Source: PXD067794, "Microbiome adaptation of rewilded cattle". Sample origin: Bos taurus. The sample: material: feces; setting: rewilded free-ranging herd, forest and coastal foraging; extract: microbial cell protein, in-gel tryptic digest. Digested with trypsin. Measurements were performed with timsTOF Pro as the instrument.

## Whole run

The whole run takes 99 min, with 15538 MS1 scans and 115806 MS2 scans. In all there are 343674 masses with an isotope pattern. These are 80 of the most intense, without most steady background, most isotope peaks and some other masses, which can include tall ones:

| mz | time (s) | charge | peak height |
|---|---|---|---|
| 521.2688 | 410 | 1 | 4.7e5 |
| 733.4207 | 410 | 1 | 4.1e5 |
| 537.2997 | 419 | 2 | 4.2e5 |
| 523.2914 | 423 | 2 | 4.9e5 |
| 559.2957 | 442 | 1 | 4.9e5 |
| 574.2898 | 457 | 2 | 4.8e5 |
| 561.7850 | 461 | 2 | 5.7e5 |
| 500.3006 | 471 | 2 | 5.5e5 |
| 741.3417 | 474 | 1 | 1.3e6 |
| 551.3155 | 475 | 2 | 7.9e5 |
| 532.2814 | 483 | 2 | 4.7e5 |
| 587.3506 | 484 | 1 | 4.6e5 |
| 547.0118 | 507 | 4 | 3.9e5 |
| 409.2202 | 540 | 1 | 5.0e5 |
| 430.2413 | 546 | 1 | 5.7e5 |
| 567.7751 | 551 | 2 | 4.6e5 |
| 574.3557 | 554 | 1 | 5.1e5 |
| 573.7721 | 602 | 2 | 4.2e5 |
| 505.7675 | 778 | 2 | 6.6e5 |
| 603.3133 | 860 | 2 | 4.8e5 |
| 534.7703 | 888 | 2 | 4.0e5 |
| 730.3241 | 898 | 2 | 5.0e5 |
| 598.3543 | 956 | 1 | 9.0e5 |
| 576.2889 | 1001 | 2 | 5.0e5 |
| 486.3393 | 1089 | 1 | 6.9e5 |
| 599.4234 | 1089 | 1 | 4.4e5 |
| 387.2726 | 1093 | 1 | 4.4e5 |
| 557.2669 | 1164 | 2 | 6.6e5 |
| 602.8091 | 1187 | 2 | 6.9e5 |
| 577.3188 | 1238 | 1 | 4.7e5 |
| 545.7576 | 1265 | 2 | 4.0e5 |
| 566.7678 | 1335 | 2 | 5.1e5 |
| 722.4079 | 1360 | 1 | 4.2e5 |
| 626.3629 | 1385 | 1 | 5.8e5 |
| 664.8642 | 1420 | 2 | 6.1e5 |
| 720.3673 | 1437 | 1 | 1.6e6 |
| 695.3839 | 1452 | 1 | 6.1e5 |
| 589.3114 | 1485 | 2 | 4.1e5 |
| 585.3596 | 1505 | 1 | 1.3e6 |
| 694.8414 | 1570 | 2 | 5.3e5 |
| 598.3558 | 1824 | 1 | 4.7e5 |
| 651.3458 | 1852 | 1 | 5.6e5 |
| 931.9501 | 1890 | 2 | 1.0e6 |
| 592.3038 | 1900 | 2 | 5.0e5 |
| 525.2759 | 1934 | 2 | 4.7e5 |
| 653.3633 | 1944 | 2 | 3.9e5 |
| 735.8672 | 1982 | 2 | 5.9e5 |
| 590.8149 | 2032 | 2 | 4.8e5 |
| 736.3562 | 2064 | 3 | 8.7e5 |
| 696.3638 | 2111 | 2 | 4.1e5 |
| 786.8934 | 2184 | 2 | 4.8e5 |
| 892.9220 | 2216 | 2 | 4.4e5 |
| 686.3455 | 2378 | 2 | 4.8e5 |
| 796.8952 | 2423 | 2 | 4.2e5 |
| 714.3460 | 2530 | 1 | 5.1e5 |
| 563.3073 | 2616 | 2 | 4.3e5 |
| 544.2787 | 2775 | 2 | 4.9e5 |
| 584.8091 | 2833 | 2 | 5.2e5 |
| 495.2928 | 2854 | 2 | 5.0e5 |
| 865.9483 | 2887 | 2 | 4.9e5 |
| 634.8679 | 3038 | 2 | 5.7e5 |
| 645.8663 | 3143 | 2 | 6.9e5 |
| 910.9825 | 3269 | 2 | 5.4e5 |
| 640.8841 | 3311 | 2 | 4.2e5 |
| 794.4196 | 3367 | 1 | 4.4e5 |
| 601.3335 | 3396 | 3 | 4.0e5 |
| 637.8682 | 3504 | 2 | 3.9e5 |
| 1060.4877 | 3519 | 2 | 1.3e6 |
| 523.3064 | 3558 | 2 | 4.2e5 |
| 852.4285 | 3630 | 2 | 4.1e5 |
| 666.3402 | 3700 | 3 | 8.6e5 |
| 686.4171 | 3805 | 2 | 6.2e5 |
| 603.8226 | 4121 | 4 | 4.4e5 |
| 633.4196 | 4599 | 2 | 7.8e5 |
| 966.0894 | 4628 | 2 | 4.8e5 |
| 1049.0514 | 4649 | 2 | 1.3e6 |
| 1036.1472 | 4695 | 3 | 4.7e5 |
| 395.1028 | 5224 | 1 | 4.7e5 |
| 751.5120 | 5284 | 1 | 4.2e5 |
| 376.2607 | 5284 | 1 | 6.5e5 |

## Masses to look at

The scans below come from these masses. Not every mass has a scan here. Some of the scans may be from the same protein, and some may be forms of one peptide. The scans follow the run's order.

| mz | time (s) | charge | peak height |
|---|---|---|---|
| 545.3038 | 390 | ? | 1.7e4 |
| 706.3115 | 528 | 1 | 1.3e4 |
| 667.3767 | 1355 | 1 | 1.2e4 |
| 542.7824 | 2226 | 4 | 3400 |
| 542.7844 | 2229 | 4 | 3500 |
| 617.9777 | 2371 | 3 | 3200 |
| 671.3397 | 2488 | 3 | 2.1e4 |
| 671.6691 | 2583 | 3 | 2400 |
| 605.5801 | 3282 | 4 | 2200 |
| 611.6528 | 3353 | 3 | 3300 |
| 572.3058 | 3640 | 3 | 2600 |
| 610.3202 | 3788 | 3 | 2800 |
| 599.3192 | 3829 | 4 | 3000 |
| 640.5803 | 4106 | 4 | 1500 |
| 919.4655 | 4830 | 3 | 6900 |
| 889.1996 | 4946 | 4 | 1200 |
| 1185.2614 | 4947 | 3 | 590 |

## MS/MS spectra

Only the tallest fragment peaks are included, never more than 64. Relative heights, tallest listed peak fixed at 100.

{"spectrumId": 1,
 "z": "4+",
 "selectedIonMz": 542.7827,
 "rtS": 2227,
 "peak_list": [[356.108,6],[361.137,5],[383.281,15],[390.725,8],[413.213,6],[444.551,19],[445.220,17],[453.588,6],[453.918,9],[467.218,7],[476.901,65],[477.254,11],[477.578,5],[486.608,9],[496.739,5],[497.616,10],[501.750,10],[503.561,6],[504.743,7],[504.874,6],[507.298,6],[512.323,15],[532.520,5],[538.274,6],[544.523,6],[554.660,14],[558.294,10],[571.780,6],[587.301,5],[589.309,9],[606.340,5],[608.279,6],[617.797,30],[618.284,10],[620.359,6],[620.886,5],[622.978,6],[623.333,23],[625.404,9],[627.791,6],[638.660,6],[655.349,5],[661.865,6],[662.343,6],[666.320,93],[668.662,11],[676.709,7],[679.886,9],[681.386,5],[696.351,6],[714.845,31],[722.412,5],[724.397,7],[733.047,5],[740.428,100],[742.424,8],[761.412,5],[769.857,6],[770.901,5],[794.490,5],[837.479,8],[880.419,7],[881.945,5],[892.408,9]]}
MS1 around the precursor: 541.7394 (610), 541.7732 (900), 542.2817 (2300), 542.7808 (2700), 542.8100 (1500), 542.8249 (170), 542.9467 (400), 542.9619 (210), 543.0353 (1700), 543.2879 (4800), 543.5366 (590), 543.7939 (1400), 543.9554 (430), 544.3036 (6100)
Annotation: 666.320 is y6 | 880.419 is y8 +DV | 504.743 is y9++ +Q | 617.797 is y11++ +PE | 444.551 is y12+++ +P | 714.845 is y13++ +P | 476.901 is y13+++ | 383.281 is b3 +RLL | 512.323 is b4 +E | 625.404 is b5 +L | 740.428 is b6 +D | 837.479 is b7 +P | 722.412 is b6-H2O | 507.298 is b9-H2O++ | 538.274 is precursor-H2O++++
Best match: RLLELDPPPEQDVEHPGAR
Est. probability: 0.99
Other possibilities: nothing close
From: Cathelicidin-7 (CATHL7, P56425)

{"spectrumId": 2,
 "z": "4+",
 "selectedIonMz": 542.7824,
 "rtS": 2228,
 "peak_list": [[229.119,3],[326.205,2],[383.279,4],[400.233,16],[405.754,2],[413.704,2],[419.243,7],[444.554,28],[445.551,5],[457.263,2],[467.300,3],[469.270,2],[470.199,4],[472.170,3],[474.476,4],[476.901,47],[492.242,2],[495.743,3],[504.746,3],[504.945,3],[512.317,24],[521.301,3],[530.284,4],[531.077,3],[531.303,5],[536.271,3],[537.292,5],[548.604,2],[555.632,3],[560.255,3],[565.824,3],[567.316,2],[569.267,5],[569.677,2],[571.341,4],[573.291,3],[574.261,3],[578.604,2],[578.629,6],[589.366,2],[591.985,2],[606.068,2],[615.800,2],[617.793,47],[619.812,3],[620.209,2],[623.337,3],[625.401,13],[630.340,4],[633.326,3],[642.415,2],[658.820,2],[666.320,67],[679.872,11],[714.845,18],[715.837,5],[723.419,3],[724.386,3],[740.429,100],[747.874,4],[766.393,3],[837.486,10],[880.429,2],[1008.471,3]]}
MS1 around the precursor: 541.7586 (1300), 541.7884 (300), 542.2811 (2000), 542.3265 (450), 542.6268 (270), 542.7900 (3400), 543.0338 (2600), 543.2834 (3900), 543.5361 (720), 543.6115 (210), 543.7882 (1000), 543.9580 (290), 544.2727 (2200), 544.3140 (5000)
The same precursor as scan 1 and at about the same time. Shared peaks include that scan's b7, y6, y8, y9++, y11++, y12+++, y13++ and y13+++.
Annotation: 400.233 is y4 | 537.292 is y5 +H | 666.320 is y6 +E | 880.429 is y8 +DV | 1008.471 is y9 +Q | 504.746 is y9++ | 569.267 is y10++ +E | 617.793 is y11++ +P | 444.554 is y12+++ +P | 714.845 is y13++ +P | 476.901 is y13+++ | 383.279 is b3 +RLL | 512.317 is b4 +E | 625.401 is b5 +L | 740.429 is b6 +D | 837.486 is b7 +P | 419.243 is b7++ | 495.743 is y9-H2O++ | 560.255 is y10-H2O++ | 229.119 is LD internal
Best match: RLLELDPPPEQDVEHPGAR
Est. probability: 0.99
Other possibilities: nothing close
From: Cathelicidin-7 (CATHL7, P56425)

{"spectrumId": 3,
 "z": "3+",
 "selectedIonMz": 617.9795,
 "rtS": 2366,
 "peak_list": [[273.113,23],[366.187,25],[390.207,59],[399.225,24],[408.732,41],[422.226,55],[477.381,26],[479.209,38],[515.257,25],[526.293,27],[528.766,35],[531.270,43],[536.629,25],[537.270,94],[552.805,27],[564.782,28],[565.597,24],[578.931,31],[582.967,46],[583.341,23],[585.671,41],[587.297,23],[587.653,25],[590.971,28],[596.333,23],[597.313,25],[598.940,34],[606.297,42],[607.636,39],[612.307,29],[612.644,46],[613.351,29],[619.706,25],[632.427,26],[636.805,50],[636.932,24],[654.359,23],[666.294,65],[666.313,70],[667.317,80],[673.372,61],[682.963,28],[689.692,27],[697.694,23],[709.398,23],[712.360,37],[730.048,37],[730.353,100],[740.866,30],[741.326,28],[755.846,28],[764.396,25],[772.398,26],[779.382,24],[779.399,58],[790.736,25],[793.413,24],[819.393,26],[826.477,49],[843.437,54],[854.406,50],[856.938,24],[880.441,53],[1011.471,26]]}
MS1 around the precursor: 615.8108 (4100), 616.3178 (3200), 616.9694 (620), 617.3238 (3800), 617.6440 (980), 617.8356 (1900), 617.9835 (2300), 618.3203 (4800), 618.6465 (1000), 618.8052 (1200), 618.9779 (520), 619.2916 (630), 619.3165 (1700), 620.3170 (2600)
Annotation: 537.270 is y5 | 666.313 is y6 +E | 779.399 is y7 +I | 390.207 is y7++ | 880.441 is y8 +T | 819.393 is y14++ | 730.353 is b6 | 843.437 is b7 +I | 422.226 is b7++ | 597.313 is b5-H2O | 612.307 is precursor-NH3+++ | 612.644 is precursor-NH3+++ 13C
Best match: TIRPM(ox)DIETIEGSVM(ox)K
Est. probability: 0.90
Other possibilities: nothing close
From: Pyruvate dehydrogenase E1 component subunit beta, mitochondrial (PDHB, P11966)

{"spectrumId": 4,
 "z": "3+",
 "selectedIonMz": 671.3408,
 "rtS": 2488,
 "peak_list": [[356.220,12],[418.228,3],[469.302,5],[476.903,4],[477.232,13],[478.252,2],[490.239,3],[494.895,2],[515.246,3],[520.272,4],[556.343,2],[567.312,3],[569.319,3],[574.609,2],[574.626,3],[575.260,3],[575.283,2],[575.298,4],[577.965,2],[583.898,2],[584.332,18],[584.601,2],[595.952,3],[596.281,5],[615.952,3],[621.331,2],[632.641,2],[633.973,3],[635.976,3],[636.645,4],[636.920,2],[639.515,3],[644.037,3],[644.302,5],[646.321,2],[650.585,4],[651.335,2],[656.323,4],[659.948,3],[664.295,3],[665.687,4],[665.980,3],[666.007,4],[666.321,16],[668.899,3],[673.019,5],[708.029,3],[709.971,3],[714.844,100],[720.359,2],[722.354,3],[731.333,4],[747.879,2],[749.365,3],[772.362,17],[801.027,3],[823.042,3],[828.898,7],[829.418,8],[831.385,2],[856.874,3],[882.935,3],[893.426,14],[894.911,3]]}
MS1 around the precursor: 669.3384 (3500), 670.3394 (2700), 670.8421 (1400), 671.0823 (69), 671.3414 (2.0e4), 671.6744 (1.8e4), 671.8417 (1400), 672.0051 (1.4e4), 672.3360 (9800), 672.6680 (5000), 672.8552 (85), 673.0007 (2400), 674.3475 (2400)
Compared with scan 2, this peptide measures about 156.10 Da lighter. Recurring here: scan 2's y6 and y13++. Shifted by that mass: scan 2's b4 to 356.220 (b3 here), b5 to 469.302 (b4 here), b6 to 584.332 (b5 here).
Annotation: 666.321 is y6 | 714.844 is y13++ | 772.362 is y14++ +D | 828.898 is y15++ +L | 893.426 is y16++ +E | 595.952 is y16+++ | 356.220 is b3 +LLE | 469.302 is b4 +L | 584.332 is b5 +D | 520.272 is y5-NH3 | 664.295 is PPPEQD internal | 596.281 is y16+++ 13C
Best match: LLELDPPPEQDVEHPGAR
Est. probability: 0.90
Other possibilities: nothing close
From: Cathelicidin-7 (CATHL7, P56425)

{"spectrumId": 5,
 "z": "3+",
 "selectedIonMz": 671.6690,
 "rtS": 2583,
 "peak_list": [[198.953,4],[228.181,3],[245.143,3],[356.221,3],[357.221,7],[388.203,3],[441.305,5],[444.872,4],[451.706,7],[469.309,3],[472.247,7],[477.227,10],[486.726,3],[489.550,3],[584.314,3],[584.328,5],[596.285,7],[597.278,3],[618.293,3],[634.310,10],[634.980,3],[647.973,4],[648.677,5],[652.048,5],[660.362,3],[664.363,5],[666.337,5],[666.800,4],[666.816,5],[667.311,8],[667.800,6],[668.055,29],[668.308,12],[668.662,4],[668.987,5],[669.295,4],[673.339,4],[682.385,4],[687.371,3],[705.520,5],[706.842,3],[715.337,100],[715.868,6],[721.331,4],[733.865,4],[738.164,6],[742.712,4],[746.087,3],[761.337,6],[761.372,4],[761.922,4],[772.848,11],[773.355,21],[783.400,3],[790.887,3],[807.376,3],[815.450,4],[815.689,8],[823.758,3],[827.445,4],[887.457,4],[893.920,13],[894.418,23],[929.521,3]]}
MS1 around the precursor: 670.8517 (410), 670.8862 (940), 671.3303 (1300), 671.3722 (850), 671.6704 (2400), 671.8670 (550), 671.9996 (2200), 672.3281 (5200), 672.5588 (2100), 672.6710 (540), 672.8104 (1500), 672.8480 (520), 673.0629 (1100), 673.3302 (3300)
Relative to scan 4, this peptide measures about 0.98 Da heavier. Shared peaks include that scan's b3, b4, b5 and y6. Moved by the same mass, divided by the ion's charge: scan 4's y13++ to 715.337, y14++ to 772.848, y16++ to 893.920, y16+++ to 596.285.
Annotation: 666.337 is y6 | 618.293 is y11++ | 666.816 is y12++ +P | 715.337 is y13++ +P | 772.848 is y14++ +D | 893.920 is y16++ +EL | 596.285 is y16+++ | 356.221 is b3 +LLE | 469.309 is b4 +L | 584.328 is b5 +D | 807.376 is b14++ | 706.842 is y13-NH3++ | 894.418 is y16++ 13C
Best match: LLELDPPPEQ(deam)DVEHPGAR
Est. probability: 0.80
Other possibilities: other (prob. 0.20)
From: Cathelicidin-7 (CATHL7, P56425), if the peptide is right

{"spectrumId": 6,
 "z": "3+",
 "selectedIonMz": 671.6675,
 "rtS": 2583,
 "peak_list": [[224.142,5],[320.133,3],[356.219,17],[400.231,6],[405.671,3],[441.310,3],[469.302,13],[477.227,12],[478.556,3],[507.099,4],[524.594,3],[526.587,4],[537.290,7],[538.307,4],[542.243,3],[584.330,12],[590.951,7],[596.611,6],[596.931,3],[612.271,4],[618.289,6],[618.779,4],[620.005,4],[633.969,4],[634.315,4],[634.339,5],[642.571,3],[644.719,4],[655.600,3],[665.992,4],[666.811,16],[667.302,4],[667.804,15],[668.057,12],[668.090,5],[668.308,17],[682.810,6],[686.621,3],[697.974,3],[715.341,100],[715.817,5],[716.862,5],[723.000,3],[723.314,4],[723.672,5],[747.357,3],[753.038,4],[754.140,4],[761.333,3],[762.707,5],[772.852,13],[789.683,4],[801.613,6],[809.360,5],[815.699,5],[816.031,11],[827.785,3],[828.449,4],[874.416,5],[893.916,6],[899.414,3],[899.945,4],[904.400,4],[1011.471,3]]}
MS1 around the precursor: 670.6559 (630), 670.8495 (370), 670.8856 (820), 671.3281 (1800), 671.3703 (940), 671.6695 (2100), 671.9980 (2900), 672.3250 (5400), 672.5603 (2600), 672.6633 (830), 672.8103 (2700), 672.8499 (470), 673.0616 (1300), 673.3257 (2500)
Against scan 4, this peptide measures about 0.98 Da heavier. Recurring here: that scan's b3, b4 and b5. Moved by the same mass, divided by the ion's charge: that scan's y13++ to 715.341, y14++ to 772.852, y16++ to 893.916.
Annotation: 400.231 is y4 | 537.290 is y5 +H | 618.289 is y11++ | 666.811 is y12++ +P | 715.341 is y13++ +P | 772.852 is y14++ +D | 893.916 is y16++ +EL | 356.219 is b3 +LLE | 469.302 is b4 +L | 584.330 is b5 +D | 441.310 is a4 | 665.992 is precursor-NH3+++
Best match: LLELDPPPEQ(deam)DVEHPGAR
Est. probability: 0.80
Other possibilities: other (prob. 0.20)
From: Cathelicidin-7 (CATHL7, P56425), if the peptide is right

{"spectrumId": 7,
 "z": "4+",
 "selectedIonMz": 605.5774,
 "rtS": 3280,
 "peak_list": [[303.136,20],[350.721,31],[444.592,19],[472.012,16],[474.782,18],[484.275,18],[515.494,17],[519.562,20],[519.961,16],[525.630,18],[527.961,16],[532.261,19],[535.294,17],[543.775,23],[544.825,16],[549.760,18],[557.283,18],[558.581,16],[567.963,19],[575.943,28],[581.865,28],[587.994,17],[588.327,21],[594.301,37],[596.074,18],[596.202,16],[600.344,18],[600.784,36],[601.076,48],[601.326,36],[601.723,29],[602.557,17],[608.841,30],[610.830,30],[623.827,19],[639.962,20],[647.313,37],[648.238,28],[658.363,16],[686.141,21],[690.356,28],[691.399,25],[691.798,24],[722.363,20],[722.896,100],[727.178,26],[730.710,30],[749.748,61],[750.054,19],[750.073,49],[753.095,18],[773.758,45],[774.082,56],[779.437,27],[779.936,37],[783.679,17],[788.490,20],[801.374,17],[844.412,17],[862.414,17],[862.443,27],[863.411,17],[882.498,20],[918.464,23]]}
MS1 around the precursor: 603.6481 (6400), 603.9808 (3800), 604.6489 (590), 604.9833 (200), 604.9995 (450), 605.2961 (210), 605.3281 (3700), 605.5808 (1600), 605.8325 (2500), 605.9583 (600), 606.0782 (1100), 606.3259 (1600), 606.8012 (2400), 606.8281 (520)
Annotation: no assignments
Best match: unidentified

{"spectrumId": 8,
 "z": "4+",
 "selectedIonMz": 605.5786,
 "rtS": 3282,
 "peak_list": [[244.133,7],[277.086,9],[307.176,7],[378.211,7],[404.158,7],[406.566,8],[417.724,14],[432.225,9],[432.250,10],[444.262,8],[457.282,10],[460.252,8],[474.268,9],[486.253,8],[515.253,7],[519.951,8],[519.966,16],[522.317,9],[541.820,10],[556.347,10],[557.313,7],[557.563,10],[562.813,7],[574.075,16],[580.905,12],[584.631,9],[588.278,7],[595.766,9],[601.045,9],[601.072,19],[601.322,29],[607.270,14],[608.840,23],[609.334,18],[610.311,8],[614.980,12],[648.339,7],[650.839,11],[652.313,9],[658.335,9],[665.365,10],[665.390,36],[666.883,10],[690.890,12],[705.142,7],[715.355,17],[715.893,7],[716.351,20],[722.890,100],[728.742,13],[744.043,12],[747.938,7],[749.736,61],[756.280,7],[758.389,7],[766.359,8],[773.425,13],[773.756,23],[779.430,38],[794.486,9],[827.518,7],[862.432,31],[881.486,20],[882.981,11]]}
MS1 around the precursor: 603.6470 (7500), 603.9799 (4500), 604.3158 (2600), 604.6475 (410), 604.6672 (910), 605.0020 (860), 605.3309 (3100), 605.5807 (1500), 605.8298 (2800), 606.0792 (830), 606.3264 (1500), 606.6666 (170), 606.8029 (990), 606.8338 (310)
Annotation: 457.282 is y4 | 827.518 is y7 +KEI | 608.840 is y10++ +M(ox)EI | 665.390 is y11++ +I | 722.890 is y12++ +D | 779.430 is y13++ +L | 519.966 is y13+++ | 881.486 is y15++ +GF | 749.736 is y19+++ | 773.425 is y20+++ +A | 658.335 is b6 | 715.355 is b7 +G | 862.432 is b8 +F | 758.389 is b20+++ | 690.890 is y12-CH4SO++ | 601.072 is precursor-H2O++++ | 601.322 is precursor-NH3++++ | 277.086 is M(ox)E internal | 486.253 is DKIE internal | 773.756 is y20+++ 13C
Best match: TADKIEGFLDIM(ox)EIKEIRPGK
Est. probability: 0.99
Other possibilities: nothing close
From: 1-phosphatidylinositol 4,5-bisphosphate phosphodiesterase gamma (PLCG2, A0AAA9S613)

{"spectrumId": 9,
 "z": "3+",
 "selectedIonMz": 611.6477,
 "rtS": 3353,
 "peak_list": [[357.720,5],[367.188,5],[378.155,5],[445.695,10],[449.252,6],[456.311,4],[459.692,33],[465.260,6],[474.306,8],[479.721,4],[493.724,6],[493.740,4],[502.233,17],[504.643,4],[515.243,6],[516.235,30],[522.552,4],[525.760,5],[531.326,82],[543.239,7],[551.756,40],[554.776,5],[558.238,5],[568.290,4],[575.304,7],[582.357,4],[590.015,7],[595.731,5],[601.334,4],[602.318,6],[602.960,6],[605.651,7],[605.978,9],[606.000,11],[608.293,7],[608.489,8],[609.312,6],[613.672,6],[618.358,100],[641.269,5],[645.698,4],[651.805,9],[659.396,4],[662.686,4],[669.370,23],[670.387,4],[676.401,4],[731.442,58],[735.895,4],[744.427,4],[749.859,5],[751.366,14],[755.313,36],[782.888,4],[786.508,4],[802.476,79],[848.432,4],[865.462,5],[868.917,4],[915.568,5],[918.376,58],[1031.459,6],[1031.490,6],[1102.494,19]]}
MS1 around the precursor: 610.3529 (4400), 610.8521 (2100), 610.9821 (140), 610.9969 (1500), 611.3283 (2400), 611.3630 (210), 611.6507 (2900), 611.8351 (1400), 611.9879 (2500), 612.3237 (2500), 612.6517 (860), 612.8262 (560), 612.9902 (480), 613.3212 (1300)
Annotation: 474.306 is y4 | 531.326 is y5 +G | 618.358 is y6 +S | 731.442 is y7 +L | 802.476 is y8 +A | 915.568 is y9 +L | 641.269 is b6 | 755.313 is b7 +N | 378.155 is b7++ | 918.376 is b8 +Y | 459.692 is b8++ | 1031.459 is b9 +L | 516.235 is b9++ | 1102.494 is b10 +A | 551.756 is b10++ | 608.293 is b11++ +L | 651.805 is b12++ +S | 601.334 is y6-NH3 | 543.239 is b10-NH3++ | 605.651 is precursor-H2O+++ | 605.978 is precursor-NH3+++
Best match: M(ox)AGHDINYLALSGVLSR
Est. probability: 0.99
Other possibilities: nothing close
From: Solute carrier family 45 member 2 (AMACR, F1MCN8)

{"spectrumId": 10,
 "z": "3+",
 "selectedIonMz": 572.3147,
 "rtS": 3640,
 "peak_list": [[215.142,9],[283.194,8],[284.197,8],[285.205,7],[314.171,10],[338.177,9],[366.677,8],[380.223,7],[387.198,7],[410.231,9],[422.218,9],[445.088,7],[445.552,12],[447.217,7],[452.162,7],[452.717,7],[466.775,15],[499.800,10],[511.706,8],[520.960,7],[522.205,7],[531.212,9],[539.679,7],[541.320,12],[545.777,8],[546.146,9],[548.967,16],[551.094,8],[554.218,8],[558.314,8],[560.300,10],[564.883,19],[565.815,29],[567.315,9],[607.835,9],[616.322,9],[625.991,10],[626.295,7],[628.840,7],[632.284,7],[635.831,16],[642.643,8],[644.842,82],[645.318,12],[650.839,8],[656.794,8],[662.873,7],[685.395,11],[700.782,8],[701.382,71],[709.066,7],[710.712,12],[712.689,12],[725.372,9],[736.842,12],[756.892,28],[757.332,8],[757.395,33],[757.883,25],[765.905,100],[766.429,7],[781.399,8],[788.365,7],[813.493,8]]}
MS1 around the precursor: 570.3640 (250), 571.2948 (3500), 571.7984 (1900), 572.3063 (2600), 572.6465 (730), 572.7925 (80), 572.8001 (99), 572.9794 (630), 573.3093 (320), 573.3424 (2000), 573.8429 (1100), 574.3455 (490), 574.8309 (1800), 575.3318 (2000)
Annotation: 565.815 is y9++ | 616.322 is y10++ +T | 644.842 is y11++ +G | 701.382 is y12++ +L | 765.905 is y13++ +E | 314.171 is b3 +ALE | 285.205 is y2-H2O | 766.429 is y6-NH3 | 635.831 is y11-H2O++ | 756.892 is y13-H2O++ | 757.395 is y13-NH3++ | 567.315 is b6-H2O
Best match: ALELGTVM(ox)TVFSFRK
Est. probability: 0.90
Other possibilities: nothing close
From: 1-phosphatidylinositol 4,5-bisphosphate phosphodiesterase gamma (PLCG2, A0AAA9S613)

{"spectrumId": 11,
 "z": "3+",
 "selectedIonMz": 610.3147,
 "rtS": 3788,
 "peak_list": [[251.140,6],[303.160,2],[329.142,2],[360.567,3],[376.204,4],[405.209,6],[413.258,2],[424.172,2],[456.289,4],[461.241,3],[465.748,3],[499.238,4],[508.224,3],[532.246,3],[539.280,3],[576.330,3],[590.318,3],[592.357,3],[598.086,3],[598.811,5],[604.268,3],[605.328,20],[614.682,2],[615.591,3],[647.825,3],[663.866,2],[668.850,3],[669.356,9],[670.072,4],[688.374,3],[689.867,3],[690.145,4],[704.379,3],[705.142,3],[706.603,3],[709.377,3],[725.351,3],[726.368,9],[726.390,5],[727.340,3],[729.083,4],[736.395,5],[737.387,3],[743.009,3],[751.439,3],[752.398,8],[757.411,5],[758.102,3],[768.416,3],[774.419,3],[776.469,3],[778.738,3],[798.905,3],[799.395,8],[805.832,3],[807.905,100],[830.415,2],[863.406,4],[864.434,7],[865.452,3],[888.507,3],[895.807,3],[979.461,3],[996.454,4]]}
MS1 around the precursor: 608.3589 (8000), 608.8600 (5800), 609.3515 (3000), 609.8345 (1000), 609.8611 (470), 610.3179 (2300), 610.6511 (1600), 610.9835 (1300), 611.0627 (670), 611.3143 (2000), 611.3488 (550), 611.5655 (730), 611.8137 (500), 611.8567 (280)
Annotation: 405.209 is y4 | 605.328 is y6 +SL | 303.160 is y6++ | 752.398 is y7 +F | 996.454 is y9 +DE | 668.850 is y12++ +KLV | 726.368 is y13++ +D | 807.905 is y14++ +Y | 864.434 is y15++ +I | 539.280 is b9++ | 251.140 is y5-NH3++ | 798.905 is y14-H2O++ | 799.395 is y14-NH3++ | 465.748 is b8-H2O++ | 647.825 is b11-NH3++
Best match: TIYDKLVDEFSLNSGK
Est. probability: 0.99
Other possibilities: nothing close
From: hexokinase (HK1, A0A3Q1M0F0)

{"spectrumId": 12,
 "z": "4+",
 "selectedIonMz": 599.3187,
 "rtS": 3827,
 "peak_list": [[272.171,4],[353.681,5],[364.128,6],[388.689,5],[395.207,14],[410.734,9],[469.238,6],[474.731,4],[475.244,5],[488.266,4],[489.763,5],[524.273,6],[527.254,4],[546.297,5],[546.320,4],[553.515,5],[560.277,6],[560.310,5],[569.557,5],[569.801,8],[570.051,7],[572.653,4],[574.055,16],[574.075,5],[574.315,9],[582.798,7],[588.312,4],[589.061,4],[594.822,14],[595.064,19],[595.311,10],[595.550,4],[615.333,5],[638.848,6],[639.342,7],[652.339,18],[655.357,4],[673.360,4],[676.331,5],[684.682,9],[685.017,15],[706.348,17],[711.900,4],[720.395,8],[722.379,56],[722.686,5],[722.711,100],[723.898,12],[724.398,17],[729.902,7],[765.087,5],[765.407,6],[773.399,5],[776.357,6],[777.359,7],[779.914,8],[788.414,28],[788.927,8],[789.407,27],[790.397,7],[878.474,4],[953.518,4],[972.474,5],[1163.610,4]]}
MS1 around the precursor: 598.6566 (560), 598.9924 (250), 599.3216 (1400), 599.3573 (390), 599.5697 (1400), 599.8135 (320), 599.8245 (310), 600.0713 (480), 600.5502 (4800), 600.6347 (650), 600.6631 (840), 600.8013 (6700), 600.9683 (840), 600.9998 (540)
Annotation: no assignments
Best match: unidentified

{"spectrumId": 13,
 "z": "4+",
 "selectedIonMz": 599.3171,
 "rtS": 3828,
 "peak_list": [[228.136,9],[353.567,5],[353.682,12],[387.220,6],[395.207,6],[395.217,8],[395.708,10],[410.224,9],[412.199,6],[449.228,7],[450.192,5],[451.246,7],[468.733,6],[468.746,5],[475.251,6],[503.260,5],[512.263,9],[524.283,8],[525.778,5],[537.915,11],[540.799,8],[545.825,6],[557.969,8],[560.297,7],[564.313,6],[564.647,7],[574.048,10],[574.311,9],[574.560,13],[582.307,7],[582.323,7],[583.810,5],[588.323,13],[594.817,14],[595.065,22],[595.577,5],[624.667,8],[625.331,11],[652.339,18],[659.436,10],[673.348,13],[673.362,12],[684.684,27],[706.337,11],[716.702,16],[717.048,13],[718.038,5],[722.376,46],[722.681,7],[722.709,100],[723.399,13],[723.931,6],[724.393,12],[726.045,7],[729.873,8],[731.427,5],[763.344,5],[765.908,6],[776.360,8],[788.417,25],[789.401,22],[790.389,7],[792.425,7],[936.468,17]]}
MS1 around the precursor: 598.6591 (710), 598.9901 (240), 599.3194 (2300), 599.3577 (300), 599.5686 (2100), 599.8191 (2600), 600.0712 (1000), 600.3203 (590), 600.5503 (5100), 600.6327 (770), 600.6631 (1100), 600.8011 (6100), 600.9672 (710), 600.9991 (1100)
Annotation: 524.283 is y4 | 652.339 is y5 +Q | 789.401 is y6 +H | 395.207 is y6++ | 936.468 is y7 +F | 468.733 is y7++ | 582.307 is y9++ +NI | 788.417 is y13++ | 353.682 is b6++ | 410.224 is b7++ +L | 503.260 is b9++ +EG | 673.362 is b12++ +IIN | 594.817 is precursor-H2O++++ | 595.065 is precursor-NH3++++ | 512.263 is NIFH internal
Best match: T(-h2o)KLEDHLEGIINIFHQYSVR
Est. probability: 0.30
Other possibilities: TKLE(-h2o)DHLEGIINIFHQYSVR (prob. 0.30); TKLED(-h2o)HLEGIINIFHQYSVR (prob. 0.25)
Same sequence; the site is what is uncertain.
From: Protein S100-A12 (S100A12, P79105)

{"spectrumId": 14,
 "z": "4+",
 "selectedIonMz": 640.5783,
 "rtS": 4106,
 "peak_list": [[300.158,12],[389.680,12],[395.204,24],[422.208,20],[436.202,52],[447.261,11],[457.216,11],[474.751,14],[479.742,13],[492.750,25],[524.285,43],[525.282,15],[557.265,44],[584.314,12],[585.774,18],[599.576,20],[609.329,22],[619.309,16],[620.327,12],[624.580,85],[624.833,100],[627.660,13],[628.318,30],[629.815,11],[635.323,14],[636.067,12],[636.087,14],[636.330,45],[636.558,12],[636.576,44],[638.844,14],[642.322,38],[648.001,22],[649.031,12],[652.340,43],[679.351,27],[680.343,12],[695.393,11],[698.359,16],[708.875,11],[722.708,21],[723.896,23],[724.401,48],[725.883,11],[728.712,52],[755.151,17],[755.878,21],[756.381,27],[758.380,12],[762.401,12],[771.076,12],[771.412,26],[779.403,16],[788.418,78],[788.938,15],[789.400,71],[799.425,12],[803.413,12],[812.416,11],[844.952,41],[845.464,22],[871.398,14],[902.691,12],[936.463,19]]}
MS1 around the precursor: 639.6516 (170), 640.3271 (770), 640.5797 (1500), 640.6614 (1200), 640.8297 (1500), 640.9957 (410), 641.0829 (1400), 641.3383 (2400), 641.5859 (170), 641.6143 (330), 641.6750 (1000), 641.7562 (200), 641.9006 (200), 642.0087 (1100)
Annotation: 524.285 is y4 | 652.340 is y5 +Q | 789.400 is y6 +H | 395.204 is y6++ | 936.463 is y7 +F | 525.282 is y8++ +I | 638.844 is y10++ +IN | 695.393 is y11++ +I | 723.896 is y12++ +G | 788.418 is y13++ +E | 844.952 is y14++ +L | 609.329 is y15+++ +H | 771.076 is y19+++ | 619.309 is b5 | 871.398 is b7 +DH | 436.202 is b7++ | 492.750 is b8++ +L | 557.265 is b9++ +E | 585.774 is b10++ +G | 642.322 is b11++ +I | 755.878 is b13++ +IN | 812.416 is b14++ +I | 679.351 is b17+++ +FHQ | 635.323 is y5-NH3 | 779.403 is y13-H2O++ | 803.413 is b14-H2O++ | 624.580 is precursor-CH4SO++++ | 636.087 is precursor-H2O++++ | 636.330 is precursor-NH3++++ | 624.833 is precursor-CH4SO++++ 13C | 636.576 is precursor-NH3++++ 13C | 756.381 is b13++ 13C | 771.412 is y19+++ 13C
Best match: M(ox)TKLEDHLEGIINIFHQYSVR
Est. probability: 0.99
Other possibilities: nothing close
From: Protein S100-A12 (S100A12, P79105)

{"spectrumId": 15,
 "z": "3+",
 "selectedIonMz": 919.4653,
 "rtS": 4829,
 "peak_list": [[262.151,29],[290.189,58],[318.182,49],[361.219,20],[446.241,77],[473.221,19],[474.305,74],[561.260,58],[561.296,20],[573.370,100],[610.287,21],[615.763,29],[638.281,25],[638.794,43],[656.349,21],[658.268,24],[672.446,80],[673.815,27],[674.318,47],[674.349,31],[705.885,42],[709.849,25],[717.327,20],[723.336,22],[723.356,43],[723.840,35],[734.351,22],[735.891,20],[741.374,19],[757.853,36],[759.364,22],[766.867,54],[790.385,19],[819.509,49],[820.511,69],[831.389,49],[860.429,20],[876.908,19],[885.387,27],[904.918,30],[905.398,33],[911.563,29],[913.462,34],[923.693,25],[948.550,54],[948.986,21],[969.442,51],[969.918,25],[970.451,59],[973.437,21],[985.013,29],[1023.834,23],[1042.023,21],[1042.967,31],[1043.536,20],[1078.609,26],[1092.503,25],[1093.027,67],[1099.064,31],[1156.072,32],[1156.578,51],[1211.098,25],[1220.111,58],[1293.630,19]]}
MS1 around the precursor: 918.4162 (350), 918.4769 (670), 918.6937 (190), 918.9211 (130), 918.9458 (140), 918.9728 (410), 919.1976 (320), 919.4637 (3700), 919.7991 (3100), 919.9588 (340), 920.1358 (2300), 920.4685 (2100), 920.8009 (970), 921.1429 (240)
Annotation: 262.151 is y2 +SR | 361.219 is y3 +V | 474.305 is y4 +L | 573.370 is y5 +V | 672.446 is y6 +V | 819.509 is y7 +F | 948.550 is y8 +E | 709.849 is b13++ | 766.867 is b14++ +N | 904.918 is b16++ +FE | 969.442 is b17++ +E | 1042.967 is b18++ +F | 1092.503 is b19++ +V | 757.853 is b14-H2O++ | 831.389 is b15-H2O++ | 913.462 is precursor-H2O+++
Best match: IFQDLDADKDGTVNFEEFVVLVSR
Est. probability: 0.90
Other possibilities: nothing close
From: a variant or close relative of Protein S100-A12 (S100A12, P79105)

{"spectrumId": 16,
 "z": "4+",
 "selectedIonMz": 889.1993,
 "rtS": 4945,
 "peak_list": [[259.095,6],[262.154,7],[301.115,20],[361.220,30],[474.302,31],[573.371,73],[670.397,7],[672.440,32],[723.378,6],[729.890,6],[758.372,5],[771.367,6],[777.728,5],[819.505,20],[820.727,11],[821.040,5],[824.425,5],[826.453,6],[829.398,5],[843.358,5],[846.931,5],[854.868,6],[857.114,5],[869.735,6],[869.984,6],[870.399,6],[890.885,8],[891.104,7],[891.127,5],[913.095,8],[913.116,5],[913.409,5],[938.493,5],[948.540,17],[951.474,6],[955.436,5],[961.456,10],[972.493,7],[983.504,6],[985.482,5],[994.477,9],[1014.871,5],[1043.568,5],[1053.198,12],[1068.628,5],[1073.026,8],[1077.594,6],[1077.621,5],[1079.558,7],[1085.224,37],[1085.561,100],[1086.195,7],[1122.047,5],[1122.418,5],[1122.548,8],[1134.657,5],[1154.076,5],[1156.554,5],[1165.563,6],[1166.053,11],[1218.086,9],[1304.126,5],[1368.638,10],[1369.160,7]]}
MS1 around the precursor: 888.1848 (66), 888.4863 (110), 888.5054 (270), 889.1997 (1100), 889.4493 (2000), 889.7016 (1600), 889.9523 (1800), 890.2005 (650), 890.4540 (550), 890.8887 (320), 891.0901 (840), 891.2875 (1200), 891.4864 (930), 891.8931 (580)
Against scan 15, this peptide measures about 797.39 Da heavier. The peaks in common include scan 15's y2, y3, y4, y5, y6, y7 and y8. Moved by the same mass, divided by the ion's charge: that scan's b14++ to 1165.563 (b21++ here).
Annotation: 262.154 is y2 +SR | 361.220 is y3 +V | 474.302 is y4 +L | 573.371 is y5 +V | 672.440 is y6 +V | 819.505 is y7 +F | 948.540 is y8 +E | 1077.594 is y9 +E | 1165.563 is b21++ | 961.456 is b25+++ | 994.477 is b26+++ +V | 846.931 is y15-H2O++ | 1156.554 is b21-H2O++
Best match: DQPTIDKIFQDLDADKDGTVNFEEFVVLVSR
Est. probability: 0.90
Other possibilities: nothing close
From: a variant or close relative of Protein S100-A12 (S100A12, P79105)

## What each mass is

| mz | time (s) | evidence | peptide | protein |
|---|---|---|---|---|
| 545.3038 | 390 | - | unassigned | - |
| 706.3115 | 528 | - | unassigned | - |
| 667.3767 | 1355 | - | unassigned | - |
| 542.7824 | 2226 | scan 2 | RLLELDPPPEQDVEHPGAR | CATHL7 |
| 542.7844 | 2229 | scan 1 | RLLELDPPPEQDVEHPGAR | CATHL7 |
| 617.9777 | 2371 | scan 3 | TIRPM(ox)DIETIEGSVM(ox)K | PDHB |
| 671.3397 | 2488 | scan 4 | LLELDPPPEQDVEHPGAR | CATHL7 |
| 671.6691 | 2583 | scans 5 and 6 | LLELDPPPEQ(deam)DVEHPGAR (uncertain) | CATHL7, if the peptide is right |
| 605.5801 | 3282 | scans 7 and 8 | TADKIEGFLDIM(ox)EIKEIRPGK | PLCG2 |
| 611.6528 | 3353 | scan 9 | M(ox)AGHDINYLALSGVLSR | AMACR |
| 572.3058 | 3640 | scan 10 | ALELGTVM(ox)TVFSFRK | PLCG2 |
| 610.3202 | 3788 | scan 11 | TIYDKLVDEFSLNSGK | HK1 |
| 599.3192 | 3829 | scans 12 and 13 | T(-h2o)KLEDHLEGIINIFHQYSVR (site uncertain) | S100A12 |
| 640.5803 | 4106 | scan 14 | M(ox)TKLEDHLEGIINIFHQYSVR | S100A12 |
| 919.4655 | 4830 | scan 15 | IFQDLDADKDGTVNFEEFVVLVSR | a variant or close relative of S100A12 |
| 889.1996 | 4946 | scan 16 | DQPTIDKIFQDLDADKDGTVNFEEFVVLVSR | a variant or close relative of S100A12 |
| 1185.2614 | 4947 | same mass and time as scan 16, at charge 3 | DQPTIDKIFQDLDADKDGTVNFEEFVVLVSR | a variant or close relative of S100A12 |

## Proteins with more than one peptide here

- Scans 1, 2 and 4: 2 peptides of Cathelicidin-7 (CATHL7, P56425). These scans cover residues 56-74 of its 165 residues. Scans 5 and 6 may belong here too.
- Scans 8 and 10: 2 peptides of 1-phosphatidylinositol 4,5-bisphosphate phosphodiesterase gamma (PLCG2, A0AAA9S613). These scans cover residues 76-90 and 112-132 of its 1320 residues.
- Scans 13, 14, 15 and 16: 4 peptides of Protein S100-A12 (S100A12, P79105) or of its close relatives.